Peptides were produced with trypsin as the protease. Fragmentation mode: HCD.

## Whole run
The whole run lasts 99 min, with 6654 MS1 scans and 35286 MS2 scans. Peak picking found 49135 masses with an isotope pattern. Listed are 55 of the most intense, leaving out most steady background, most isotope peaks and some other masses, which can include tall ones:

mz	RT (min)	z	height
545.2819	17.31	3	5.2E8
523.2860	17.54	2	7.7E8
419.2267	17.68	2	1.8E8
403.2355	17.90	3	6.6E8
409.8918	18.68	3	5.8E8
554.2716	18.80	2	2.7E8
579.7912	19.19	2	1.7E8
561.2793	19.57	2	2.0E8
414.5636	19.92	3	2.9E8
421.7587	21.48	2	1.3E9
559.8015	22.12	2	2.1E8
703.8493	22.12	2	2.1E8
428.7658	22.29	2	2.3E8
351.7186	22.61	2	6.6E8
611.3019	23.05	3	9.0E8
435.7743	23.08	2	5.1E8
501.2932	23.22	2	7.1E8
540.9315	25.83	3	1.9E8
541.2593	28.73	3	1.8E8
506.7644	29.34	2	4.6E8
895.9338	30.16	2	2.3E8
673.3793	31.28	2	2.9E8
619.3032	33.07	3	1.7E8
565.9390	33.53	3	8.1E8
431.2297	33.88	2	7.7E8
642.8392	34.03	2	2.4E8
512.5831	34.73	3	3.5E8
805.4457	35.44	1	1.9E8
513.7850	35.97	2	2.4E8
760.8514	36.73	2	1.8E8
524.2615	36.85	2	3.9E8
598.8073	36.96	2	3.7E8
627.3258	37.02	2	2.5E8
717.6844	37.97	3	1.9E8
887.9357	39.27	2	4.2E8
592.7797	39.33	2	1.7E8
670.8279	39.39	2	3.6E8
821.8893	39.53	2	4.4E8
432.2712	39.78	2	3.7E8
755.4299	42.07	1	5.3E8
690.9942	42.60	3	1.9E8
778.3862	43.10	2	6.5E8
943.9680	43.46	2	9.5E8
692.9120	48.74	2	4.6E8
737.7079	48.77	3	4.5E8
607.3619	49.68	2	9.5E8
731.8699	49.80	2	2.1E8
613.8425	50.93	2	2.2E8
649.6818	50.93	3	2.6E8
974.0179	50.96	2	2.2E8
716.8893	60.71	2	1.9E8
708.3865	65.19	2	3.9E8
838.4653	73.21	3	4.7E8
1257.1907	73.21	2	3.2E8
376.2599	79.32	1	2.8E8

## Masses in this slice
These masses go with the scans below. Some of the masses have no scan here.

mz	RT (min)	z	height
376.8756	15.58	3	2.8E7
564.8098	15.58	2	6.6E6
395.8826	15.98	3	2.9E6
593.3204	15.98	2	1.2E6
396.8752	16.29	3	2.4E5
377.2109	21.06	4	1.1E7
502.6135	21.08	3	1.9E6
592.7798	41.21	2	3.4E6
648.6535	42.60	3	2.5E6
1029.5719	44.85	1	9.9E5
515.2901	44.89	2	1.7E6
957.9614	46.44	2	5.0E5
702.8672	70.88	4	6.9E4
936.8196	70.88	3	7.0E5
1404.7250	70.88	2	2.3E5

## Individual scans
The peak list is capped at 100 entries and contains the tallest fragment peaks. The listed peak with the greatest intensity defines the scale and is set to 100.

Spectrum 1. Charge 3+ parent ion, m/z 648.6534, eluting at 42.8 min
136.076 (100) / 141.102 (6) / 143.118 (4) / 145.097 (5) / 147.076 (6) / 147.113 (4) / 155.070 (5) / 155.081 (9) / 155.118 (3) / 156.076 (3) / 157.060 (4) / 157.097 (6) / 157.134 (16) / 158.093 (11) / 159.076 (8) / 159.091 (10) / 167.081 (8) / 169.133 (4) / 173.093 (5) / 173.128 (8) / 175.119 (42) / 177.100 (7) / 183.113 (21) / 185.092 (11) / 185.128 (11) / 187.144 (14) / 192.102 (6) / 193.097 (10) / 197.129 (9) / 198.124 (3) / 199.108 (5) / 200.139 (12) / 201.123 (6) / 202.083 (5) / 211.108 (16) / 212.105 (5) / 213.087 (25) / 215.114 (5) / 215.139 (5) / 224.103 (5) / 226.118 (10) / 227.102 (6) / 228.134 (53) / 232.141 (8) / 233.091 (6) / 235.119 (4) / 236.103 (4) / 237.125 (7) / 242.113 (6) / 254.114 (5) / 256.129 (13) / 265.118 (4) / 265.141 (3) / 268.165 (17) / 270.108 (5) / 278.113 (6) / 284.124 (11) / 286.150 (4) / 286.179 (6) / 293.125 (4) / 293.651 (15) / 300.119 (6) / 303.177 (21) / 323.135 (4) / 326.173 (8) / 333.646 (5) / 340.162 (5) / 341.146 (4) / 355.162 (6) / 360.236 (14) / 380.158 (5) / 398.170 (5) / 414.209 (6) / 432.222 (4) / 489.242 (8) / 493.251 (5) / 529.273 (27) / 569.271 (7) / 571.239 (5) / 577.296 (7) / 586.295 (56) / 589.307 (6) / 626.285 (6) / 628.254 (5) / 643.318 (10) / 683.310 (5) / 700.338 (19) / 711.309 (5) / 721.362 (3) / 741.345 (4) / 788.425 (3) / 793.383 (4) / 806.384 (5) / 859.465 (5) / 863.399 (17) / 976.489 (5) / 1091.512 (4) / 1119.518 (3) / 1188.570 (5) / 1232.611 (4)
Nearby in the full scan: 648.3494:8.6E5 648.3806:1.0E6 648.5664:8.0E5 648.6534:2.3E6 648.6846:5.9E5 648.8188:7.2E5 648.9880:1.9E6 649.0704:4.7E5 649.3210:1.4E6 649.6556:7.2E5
Peak identities:
175.12,y1 +R
232.14,y2 +G
303.18,y3 +A
489.24,y4 +E[+57.0215]
586.30,y5 +P
293.65,y5^2
700.34,y6 +N
863.40,y7 +Y
976.49,y8 +I
1091.51,y9 +D
1188.57,y10 +P
228.13,b2 +LN
158.09,y1-17
215.11,y2-17
286.15,y3-17
569.27,y5-17
683.31,y6-17
211.11,b2-17
200.14,a2
155.08,int. GP
157.10,int. PS-28
167.08,int. PS-18
185.09,int. PS
212.11,int. NP
213.09,int. PD
224.10,int. GPS-18
242.11,int. GPS
256.13,int. PE[+57.0215]-28
268.17,int. IGP
278.11,int. YN
284.12,int. PE[+57.0215]
300.12,int. SPD
326.17,int. PDI
355.16,int. PE[+57.0215]A
380.16,int. NPE[+57.0215]-18
398.17,int. NPE[+57.0215]
571.24,int. PSSSPD
136.08,Imm-Y
Best hit: LNIGPSSSPDIYNPE[+57.0215]AGR
Match probability: 75%
Also possible: something else 25%

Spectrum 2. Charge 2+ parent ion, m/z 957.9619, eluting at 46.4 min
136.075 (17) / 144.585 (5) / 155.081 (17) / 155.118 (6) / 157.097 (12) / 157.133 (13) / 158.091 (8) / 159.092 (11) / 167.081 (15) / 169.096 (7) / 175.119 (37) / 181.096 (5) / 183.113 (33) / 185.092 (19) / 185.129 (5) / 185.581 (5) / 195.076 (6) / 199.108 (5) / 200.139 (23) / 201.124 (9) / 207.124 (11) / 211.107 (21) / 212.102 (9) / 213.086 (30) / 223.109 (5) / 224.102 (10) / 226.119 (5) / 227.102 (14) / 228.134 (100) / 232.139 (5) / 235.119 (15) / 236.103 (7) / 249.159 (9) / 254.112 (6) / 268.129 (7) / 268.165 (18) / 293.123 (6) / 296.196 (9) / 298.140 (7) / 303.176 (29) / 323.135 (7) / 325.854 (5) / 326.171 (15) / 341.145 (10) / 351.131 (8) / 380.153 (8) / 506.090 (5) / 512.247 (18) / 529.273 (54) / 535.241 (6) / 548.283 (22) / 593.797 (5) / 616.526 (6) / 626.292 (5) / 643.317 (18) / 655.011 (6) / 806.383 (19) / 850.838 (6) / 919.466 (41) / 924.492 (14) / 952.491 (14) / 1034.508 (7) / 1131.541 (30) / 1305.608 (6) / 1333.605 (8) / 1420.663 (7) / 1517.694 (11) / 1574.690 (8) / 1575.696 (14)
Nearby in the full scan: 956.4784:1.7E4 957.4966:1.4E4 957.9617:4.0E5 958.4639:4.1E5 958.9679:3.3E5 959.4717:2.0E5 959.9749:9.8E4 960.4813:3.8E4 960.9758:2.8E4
Peak identities:
175.12,y1 +R
232.14,y2 +G
303.18,y3 +A
529.27,y5 +PE
643.32,y6 +N
806.38,y7 +Y
919.47,y8 +I
1131.54,y10 +PD
1305.61,y12 +SS
1517.69,y14 +PS[+27.9949]
1574.69,y15 +G
228.13,b2 +LN
158.09,y1-17
512.25,y5-17
626.29,y6-17
211.11,b2-17
200.14,a2
155.08,int. GP
157.10,int. SP-28
167.08,int. SP-18
185.09,int. SP
195.08,int. PS[+27.9949]-18
199.11,int. PE-28
212.10,int. NP
213.09,int. PS[+27.9949]
227.10,int. PE
268.17,int. IGP
298.14,int. PEA
323.14,int. NPE-18
326.17,int. PDI
341.15,int. NPE
136.08,Imm-Y
1575.70,y15+i
Best hit: LNIGPS[+27.9949]SSPDIYNPEAGR
Match probability: 35%
Also possible: LNIGPSSS[+27.9949]PDIYNPEAGR 30%; LNIGPSS[+27.9949]SPDIYNPEAGR 25%

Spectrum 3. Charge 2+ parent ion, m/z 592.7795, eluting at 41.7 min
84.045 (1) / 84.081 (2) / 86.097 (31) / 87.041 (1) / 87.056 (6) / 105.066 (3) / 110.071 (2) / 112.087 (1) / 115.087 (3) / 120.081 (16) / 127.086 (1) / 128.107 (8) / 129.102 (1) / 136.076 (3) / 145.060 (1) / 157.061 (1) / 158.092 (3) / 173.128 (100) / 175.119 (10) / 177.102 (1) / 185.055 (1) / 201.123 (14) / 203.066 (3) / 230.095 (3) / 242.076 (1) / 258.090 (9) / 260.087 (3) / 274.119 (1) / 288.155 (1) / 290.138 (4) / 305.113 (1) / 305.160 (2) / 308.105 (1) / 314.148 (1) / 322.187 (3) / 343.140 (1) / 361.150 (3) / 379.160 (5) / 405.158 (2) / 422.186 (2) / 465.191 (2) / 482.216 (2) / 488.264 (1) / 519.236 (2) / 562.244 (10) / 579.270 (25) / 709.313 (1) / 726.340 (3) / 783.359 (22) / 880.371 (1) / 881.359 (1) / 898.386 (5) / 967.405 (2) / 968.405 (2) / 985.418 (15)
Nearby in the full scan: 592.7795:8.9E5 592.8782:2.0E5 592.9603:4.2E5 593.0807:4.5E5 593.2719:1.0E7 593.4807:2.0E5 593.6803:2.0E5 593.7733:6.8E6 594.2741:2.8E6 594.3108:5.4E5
Peak identities:
175.12,y1 +R
322.19,y2 +F
482.22,y3 +C[+57.0215]
579.27,y4 +P
726.34,y5 +F
783.36,y6 +G
201.12,b2 +SI
288.16,b3 +S
158.09,y1-17
305.16,y2-17
465.19,y3-17
562.24,y4-17
709.31,y5-17
880.37,y7-17
967.41,y8-17
173.13,a2
230.10,int. PC[+57.0215]-28
258.09,int. PC[+57.0215]
308.11,int. C[+57.0215]F
405.16,int. FPC[+57.0215]
86.10,Imm-L/I
87.06,Imm-N
112.09,Imm-R-17
120.08,Imm-F
968.41,y8-17+i
Best hit: SISNGFPC[+57.0215]FR
Match probability: 99%
Also possible: none found

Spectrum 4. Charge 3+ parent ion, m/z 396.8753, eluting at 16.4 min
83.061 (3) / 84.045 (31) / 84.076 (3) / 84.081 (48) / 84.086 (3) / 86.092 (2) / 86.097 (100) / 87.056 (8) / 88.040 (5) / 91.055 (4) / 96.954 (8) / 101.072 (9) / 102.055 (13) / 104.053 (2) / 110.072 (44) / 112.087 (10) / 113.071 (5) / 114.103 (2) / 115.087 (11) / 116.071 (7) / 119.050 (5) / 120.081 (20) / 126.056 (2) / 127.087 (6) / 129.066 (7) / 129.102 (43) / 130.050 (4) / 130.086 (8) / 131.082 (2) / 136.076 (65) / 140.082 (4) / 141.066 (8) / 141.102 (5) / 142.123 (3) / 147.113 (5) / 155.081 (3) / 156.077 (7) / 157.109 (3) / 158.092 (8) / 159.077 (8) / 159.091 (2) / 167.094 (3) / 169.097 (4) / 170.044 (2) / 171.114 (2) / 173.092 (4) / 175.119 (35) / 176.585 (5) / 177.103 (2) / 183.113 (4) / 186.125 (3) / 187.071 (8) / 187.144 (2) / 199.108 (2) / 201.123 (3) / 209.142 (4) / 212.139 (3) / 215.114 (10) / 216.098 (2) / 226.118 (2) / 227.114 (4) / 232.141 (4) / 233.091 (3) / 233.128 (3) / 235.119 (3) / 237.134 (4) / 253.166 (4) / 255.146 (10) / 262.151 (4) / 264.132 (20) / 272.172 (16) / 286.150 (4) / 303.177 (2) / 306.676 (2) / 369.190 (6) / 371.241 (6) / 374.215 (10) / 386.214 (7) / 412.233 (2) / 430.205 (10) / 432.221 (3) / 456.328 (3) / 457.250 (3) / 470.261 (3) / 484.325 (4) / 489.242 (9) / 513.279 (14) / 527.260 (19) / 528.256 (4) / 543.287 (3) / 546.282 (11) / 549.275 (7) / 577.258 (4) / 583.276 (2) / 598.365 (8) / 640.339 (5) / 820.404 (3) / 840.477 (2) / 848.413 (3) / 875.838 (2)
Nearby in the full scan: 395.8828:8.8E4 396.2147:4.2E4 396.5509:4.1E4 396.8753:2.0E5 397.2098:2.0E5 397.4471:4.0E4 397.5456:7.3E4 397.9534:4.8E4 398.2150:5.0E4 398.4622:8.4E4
Peak identities:
175.12,y1 +R
272.17,y2 +P
386.21,y3 +N
549.28,y4 +Y
848.41,y7 +ADL
546.28,y9^2 +SR
412.23,b4
527.26,b5 +D
264.13,b5^2
640.34,b6 +L
157.11,y1-18
158.09,y1-17
255.15,y2-17
369.19,y3-17
430.21,int. SRAD
86.10,Imm-L/I
87.06,Imm-N
88.04,Imm-D
112.09,Imm-R-17
136.08,Imm-Y
Best hit: PSRADLYNPR
Match probability: 99%
Also possible: none found

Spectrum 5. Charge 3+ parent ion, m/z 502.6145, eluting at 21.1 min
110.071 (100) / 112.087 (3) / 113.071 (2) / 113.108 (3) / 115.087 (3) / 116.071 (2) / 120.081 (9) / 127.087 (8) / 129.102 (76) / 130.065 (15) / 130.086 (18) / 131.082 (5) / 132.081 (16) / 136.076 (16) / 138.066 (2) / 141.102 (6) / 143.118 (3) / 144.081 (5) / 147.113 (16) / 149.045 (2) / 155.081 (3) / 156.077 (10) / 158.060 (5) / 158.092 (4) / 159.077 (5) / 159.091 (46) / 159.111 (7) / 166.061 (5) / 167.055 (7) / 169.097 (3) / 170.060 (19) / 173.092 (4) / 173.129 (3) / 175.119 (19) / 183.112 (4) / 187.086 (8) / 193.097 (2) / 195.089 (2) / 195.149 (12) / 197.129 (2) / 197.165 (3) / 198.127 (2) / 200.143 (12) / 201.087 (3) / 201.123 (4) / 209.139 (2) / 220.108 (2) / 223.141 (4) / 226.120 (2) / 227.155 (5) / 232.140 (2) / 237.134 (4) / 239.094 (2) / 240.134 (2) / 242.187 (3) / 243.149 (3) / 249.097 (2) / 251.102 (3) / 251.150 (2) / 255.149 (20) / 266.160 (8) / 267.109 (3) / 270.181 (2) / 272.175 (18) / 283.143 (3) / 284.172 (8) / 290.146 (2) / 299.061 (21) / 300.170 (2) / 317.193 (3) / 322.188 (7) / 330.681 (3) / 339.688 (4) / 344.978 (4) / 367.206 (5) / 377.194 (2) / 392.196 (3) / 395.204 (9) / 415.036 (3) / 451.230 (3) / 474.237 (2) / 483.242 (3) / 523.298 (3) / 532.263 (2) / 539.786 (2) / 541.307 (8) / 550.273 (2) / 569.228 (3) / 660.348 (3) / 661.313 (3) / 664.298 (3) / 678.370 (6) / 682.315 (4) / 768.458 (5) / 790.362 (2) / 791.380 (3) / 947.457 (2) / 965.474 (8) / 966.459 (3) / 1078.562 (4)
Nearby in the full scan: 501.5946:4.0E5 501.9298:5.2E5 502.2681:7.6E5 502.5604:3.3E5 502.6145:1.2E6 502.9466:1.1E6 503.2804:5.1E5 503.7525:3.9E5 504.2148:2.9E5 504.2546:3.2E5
Peak identities:
147.11,y1 +K
284.17,y2 +H
541.31,y5 +GSL
678.37,y6 +H
339.69,y6^2
965.47,y9 +SAE
483.24,y9^2
1078.56,y10 +L
539.79,y10^2
300.17,b2 +WL
129.10,y1-18
130.09,y1-17
266.16,y2-18
523.30,y5-18
330.68,y6-18^2
395.20,y7-18^2
474.24,y9-18^2
272.18,a2
110.07,Imm-H
159.09,Imm-W
Best hit: WLKLSAEHGSLHK
Match probability: 99%
Also possible: none found

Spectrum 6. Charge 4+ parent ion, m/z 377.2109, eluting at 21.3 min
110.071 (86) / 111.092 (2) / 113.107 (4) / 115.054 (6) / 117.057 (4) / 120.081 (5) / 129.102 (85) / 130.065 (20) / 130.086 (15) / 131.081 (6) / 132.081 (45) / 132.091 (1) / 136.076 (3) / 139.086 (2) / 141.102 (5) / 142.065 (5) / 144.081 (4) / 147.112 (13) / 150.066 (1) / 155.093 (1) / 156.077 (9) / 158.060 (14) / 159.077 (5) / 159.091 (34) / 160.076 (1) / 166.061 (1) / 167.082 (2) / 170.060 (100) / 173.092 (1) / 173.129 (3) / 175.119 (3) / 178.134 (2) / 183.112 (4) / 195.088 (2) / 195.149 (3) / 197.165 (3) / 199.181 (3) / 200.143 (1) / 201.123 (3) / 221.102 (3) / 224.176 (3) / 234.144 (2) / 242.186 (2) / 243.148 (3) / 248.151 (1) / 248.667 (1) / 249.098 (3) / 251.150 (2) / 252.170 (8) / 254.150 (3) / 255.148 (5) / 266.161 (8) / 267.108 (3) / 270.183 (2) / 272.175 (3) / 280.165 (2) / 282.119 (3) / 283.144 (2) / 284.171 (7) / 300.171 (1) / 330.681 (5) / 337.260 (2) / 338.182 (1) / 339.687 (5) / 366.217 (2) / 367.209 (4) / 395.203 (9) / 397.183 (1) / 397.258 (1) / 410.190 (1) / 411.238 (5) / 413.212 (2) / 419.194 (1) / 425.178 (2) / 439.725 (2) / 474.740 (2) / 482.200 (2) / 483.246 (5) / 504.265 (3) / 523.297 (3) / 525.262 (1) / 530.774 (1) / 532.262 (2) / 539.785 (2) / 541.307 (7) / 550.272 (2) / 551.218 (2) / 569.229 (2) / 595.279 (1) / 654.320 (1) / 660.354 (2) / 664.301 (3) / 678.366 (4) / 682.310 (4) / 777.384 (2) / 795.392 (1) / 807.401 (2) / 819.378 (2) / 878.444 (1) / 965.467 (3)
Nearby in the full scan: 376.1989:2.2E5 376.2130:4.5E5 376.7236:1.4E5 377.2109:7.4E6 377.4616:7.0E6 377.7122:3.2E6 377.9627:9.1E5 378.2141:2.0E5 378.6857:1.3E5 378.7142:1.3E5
Same neutral mass as scan 5, at another charge and at about the same time. The peaks in common include scan 5's y1, y2, y5, y6, y6^2, y9, y9^2 and y10^2.
Peak identities:
147.11,y1 +K
284.17,y2 +H
397.26,y3 +L
541.31,y5 +GS
678.37,y6 +H
339.69,y6^2
807.40,y7 +E
878.44,y8 +A
439.73,y8^2
965.47,y9 +S
483.25,y9^2
539.79,y10^2 +L
300.17,b2 +WL
129.10,y1-18
130.09,y1-17
266.16,y2-18
523.30,y5-18
660.35,y6-18
330.68,y6-18^2
395.20,y7-18^2
530.77,y10-18^2
411.24,b3-17
272.18,a2
282.12,int. HGS
338.18,int. SLH
425.18,int. SAEH
110.07,Imm-H
159.09,Imm-W
Best hit: WLKLSAEHGSLHK
Match probability: 99%
Also possible: none found

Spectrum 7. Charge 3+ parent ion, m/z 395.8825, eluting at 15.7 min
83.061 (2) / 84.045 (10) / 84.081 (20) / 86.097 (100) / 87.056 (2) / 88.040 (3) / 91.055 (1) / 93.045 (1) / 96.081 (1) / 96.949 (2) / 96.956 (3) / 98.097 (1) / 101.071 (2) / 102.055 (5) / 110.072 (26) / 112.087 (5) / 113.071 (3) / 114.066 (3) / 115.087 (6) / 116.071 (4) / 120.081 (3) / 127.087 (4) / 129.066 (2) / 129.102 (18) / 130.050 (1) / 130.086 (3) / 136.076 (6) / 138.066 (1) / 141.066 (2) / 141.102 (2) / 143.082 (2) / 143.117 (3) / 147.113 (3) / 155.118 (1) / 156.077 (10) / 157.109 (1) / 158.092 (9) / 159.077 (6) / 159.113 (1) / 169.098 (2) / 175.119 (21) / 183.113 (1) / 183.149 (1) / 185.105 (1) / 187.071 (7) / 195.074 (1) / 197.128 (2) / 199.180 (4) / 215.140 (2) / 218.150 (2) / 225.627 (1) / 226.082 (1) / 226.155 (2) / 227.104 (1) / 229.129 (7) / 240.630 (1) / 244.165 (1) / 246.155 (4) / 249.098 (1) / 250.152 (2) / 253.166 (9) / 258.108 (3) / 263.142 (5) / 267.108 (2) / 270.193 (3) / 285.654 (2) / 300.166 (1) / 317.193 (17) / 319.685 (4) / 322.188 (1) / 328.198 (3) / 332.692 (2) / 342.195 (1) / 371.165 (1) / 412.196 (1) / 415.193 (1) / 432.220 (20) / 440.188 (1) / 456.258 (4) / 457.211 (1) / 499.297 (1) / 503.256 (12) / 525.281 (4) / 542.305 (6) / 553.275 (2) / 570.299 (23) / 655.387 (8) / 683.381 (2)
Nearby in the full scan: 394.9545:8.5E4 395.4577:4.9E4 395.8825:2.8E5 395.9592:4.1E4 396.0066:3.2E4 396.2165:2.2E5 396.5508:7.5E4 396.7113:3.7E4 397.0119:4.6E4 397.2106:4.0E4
Peak identities:
175.12,y1 +R
246.16,y2 +A
317.19,y3 +A
432.22,y4 +D
503.26,y5 +A
270.19,b2 +IR
456.26,b3 +E[+57.0215]
570.30,b4 +N
285.65,b4^2
683.38,b5 +I
342.20,b5^2
157.11,y1-18
158.09,y1-17
229.13,y2-17
300.17,y3-17
415.19,y4-17
253.17,b2-17
127.09,b2-17^2
553.28,b4-17
542.31,a4
655.39,a5
115.09,int. AA-28
143.08,int. AA
159.08,int. AD-28
187.07,int. AD
258.11,int. ADA
86.10,Imm-L/I
87.06,Imm-N
88.04,Imm-D
112.09,Imm-R-17
Best hit: IRE[+57.0215]NIADAAR
Match probability: 80%
Also possible: [+57.0215]-IRENIADAAR 10%

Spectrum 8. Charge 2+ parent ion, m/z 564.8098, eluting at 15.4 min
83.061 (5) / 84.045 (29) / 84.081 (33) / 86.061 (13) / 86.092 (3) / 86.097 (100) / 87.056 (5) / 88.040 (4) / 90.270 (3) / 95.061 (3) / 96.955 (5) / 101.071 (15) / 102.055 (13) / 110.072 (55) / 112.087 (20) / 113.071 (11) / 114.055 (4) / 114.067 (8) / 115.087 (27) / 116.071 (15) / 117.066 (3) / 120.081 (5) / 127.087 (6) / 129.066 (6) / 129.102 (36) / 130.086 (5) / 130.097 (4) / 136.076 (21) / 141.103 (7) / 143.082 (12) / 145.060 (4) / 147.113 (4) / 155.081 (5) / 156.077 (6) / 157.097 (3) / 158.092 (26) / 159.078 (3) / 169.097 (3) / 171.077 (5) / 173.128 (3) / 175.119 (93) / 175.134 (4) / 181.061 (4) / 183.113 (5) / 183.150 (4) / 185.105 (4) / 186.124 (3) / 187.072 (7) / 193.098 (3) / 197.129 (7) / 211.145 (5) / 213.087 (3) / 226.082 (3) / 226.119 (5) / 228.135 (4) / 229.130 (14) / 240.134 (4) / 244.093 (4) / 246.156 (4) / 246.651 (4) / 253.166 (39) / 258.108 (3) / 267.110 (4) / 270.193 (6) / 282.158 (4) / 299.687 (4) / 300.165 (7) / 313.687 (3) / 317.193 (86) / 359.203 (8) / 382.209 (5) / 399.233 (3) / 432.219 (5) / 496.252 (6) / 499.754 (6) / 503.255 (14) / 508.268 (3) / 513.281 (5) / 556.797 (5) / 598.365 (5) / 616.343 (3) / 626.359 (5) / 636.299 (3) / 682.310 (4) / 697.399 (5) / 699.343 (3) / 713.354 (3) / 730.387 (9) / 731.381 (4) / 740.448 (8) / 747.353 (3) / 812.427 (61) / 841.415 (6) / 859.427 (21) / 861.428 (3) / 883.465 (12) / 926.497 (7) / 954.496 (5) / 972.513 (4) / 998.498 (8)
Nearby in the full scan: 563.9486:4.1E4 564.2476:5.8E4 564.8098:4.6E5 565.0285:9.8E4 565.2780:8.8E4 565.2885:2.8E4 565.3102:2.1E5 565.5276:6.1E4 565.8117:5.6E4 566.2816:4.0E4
Peak identities:
175.12,y1 +R
246.16,y2 +A
317.19,y3 +A
432.22,y4 +D
503.26,y5 +A
616.34,y6 +I
730.39,y7 +N
859.43,y8 +E
508.27,y9^2 +R
270.19,b2 +IR
399.23,b3 +E
513.28,b4 +N
626.36,b5 +I
313.69,b5^2
697.40,b6 +A
812.43,b7 +D
883.47,b8 +A
954.50,b9 +A
158.09,y1-17
229.13,y2-17
300.17,y3-17
713.35,y7-17
841.42,y8-18
998.50,y9-17
499.75,y9-17^2
253.17,b2-17
382.21,b3-17
496.25,b4-17
598.37,a5
115.09,int. AA-28
143.08,int. AA
159.08,int. AD-28
187.07,int. AD
226.08,int. EN-18
228.14,int. NI
244.09,int. EN
258.11,int. ADA
84.05,Imm-E-18
86.10,Imm-L/I
87.06,Imm-N
88.04,Imm-D
102.06,Imm-E
112.09,Imm-R-17
Best hit: IRENIADAAR
Match probability: 99%
Also possible: none found

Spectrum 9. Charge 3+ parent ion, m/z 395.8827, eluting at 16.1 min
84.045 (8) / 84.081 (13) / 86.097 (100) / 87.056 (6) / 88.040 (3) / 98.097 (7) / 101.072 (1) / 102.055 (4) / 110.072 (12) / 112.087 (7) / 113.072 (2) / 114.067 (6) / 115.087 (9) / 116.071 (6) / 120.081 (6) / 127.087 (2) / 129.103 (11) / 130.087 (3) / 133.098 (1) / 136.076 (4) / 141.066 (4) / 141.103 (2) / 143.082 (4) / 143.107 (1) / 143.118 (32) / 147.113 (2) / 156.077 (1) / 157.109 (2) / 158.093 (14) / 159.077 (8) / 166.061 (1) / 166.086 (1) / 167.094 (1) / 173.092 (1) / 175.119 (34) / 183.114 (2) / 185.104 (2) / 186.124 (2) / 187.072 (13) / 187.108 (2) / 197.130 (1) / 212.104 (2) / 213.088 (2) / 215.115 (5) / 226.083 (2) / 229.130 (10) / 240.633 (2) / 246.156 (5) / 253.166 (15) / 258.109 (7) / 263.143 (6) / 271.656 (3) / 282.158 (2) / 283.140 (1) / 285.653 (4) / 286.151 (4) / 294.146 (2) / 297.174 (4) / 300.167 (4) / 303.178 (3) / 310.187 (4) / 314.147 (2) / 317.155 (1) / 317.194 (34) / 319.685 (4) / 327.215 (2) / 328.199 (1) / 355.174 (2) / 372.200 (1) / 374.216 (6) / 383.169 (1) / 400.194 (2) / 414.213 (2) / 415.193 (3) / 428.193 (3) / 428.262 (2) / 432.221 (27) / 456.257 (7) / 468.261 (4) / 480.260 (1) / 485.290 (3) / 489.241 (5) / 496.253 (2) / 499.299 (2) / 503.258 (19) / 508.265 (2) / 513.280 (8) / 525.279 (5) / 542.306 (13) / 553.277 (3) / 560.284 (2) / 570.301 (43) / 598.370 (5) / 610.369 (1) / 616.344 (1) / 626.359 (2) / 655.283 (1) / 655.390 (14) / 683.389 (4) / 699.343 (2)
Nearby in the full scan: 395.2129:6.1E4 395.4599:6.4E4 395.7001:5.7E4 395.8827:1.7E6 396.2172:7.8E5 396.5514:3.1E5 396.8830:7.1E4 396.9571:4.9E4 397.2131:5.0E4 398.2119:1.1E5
Relative to scan 8, the neutral mass is about 57.02 Da heavier. Shared peaks include scan 8's y1, y2, y3, y4, y5, y6 and y9^2. Shifted by that mass: scan 8's b2 to 327.22, b3 to 456.26, b4 to 570.30, b5 to 683.39.
Peak identities:
175.12,y1 +R
246.16,y2 +A
317.19,y3 +A
432.22,y4 +D
503.26,y5 +A
616.34,y6 +I
508.27,y9^2 +REN
327.22,b2 +[+57.0215]-IR
456.26,b3 +E
570.30,b4 +N
285.65,b4^2
683.39,b5 +I
157.11,y1-18
158.09,y1-17
229.13,y2-17
300.17,y3-17
414.21,y4-18
415.19,y4-17
310.19,b2-17
553.28,b4-17
143.12,a1
428.26,a3
542.31,a4
655.39,a5
115.09,int. AA-28
143.08,int. AA
159.08,int. AD-28
187.07,int. AD
258.11,int. ADA
286.15,int. RE
400.19,int. REN
513.28,int. RENI
84.05,Imm-E-18
86.10,Imm-L/I
87.06,Imm-N
88.04,Imm-D
102.06,Imm-E
112.09,Imm-R-17
Best hit: [+57.0215]-IRENIADAAR
Match probability: 90%
Also possible: none found

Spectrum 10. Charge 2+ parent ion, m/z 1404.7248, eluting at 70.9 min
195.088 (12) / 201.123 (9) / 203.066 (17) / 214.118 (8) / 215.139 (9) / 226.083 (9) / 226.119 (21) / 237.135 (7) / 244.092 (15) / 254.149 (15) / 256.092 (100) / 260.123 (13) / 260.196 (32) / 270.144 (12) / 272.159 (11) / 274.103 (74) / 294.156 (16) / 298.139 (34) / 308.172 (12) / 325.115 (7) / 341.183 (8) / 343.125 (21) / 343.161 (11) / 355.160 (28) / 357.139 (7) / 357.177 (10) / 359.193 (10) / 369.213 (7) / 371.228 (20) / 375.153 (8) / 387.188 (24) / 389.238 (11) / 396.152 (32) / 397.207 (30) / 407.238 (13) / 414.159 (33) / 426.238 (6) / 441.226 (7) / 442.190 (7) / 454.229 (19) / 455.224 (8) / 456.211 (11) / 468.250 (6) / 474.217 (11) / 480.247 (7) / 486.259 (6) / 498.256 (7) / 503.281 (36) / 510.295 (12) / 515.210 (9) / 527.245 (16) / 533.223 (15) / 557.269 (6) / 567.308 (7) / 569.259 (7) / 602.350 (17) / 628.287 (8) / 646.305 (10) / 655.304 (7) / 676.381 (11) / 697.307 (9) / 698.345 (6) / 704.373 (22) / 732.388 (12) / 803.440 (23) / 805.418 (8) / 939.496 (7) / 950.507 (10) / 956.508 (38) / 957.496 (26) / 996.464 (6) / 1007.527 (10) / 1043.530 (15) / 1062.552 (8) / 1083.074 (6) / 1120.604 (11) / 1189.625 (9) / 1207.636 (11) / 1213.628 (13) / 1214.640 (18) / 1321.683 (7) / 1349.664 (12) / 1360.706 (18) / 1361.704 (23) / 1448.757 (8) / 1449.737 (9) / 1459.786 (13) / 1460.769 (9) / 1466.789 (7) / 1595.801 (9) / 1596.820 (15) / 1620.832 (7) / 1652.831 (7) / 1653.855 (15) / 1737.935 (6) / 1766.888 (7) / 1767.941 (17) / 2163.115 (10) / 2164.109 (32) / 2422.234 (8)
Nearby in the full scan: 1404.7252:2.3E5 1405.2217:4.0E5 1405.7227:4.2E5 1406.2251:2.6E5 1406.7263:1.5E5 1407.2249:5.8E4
Peak identities:
260.20,y2 +LK
389.24,y3 +E
503.28,y4 +N
602.35,y5 +V
956.51,y8 +PQE
1043.53,y9 +S
1213.63,y11 +GL
1360.71,y12 +F
1459.79,y13 +V
1596.82,y14 +H
1653.86,y15 +G
2163.12,y20
2422.23,y23 +SAT
203.07,b2 +DS
274.10,b3 +A
387.19,b4 +I
474.22,b5 +S
646.31,b7 +AT
1349.66,b14
1448.76,b15 +V
1595.80,b16 +F
1652.83,b17 +G
371.23,y3-18
486.26,y4-17
256.09,b3-18
456.21,b5-18
527.25,b6-18
628.29,b7-18
359.19,a4
254.15,int. SAI-18
260.12,int. SAT
270.14,int. ATP
272.16,int. SAI
294.16,int. GHV
298.14,int. PAE
308.17,int. LGH
341.18,int. ATPA
343.16,int. EVN
355.16,int. PQE
357.18,int. QEV
397.21,int. PAEV
407.24,int. VLGH
441.23,int. GHVF
442.19,int. SPQE
454.23,int. PQEV
510.30,int. PAEVL
567.31,int. PAEVLG
1214.64,y11+i
1361.70,y12+i
Best hit: DSAISATPAEVLGHVFGLSPQEVNELK
Match probability: 99%
Also possible: none found

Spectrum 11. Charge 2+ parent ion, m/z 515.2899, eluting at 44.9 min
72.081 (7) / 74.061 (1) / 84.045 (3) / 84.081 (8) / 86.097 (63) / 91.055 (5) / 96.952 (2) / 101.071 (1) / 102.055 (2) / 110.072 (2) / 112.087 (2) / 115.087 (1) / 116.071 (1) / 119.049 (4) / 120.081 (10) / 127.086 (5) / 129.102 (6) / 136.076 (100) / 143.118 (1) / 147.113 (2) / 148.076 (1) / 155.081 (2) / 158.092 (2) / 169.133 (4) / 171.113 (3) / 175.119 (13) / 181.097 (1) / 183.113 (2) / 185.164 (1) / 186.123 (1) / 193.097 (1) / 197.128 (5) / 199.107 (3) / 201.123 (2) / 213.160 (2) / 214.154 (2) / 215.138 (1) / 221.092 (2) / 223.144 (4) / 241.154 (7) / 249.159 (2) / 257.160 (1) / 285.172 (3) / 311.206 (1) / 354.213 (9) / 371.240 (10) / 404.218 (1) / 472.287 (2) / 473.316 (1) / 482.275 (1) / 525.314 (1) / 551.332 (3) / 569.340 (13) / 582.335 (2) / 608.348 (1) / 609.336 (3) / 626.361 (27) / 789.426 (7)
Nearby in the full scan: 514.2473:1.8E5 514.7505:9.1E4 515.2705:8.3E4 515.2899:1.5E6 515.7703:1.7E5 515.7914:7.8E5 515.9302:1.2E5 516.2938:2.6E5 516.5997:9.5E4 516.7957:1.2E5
Peak identities:
175.12,y1 +R
371.24,y3 +PV
472.29,y4 +T
569.34,y5 +P
285.17,y5^2
626.36,y6 +G
789.43,y7 +Y
241.15,b2 +[+27.9949]-VL
404.22,b3 +Y
158.09,y1-17
257.16,y2-17
354.21,y3-17
551.33,y5-18
608.35,y6-18
609.34,y6-17
223.14,b2-18
213.16,a2
127.09,int. GP-28
155.08,int. GP
169.13,int. PV-28
171.11,int. PT-28
181.10,int. PT-18
193.10,int. YG-28
197.13,int. PV
199.11,int. PT
221.09,int. YG
72.08,Imm-V
74.06,Imm-T
86.10,Imm-L/I
112.09,Imm-R-17
136.08,Imm-Y
Best hit: [+27.9949]-VLYGPTPVR
Match probability: 90%
Also possible: none found

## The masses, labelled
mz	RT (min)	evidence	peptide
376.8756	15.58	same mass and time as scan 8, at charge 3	IRENIADAAR
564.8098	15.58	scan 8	IRENIADAAR
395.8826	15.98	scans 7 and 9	[+57.0215]-IRENIADAAR
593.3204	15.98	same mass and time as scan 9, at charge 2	[+57.0215]-IRENIADAAR
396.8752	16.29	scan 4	PSRADLYNPR
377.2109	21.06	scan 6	WLKLSAEHGSLHK
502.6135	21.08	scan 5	WLKLSAEHGSLHK
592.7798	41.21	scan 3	SISNGFPC[+57.0215]FR
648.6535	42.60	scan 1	LNIGPSSSPDIYNPE[+57.0215]AGR (uncertain)
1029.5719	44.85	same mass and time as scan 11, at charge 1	[+27.9949]-VLYGPTPVR
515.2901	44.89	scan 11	[+27.9949]-VLYGPTPVR
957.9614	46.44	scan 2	LNIGPS[+27.9949]SSPDIYNPEAGR (site uncertain)
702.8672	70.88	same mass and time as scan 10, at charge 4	DSAISATPAEVLGHVFGLSPQEVNELK
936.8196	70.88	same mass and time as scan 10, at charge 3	DSAISATPAEVLGHVFGLSPQEVNELK
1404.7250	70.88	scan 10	DSAISATPAEVLGHVFGLSPQEVNELK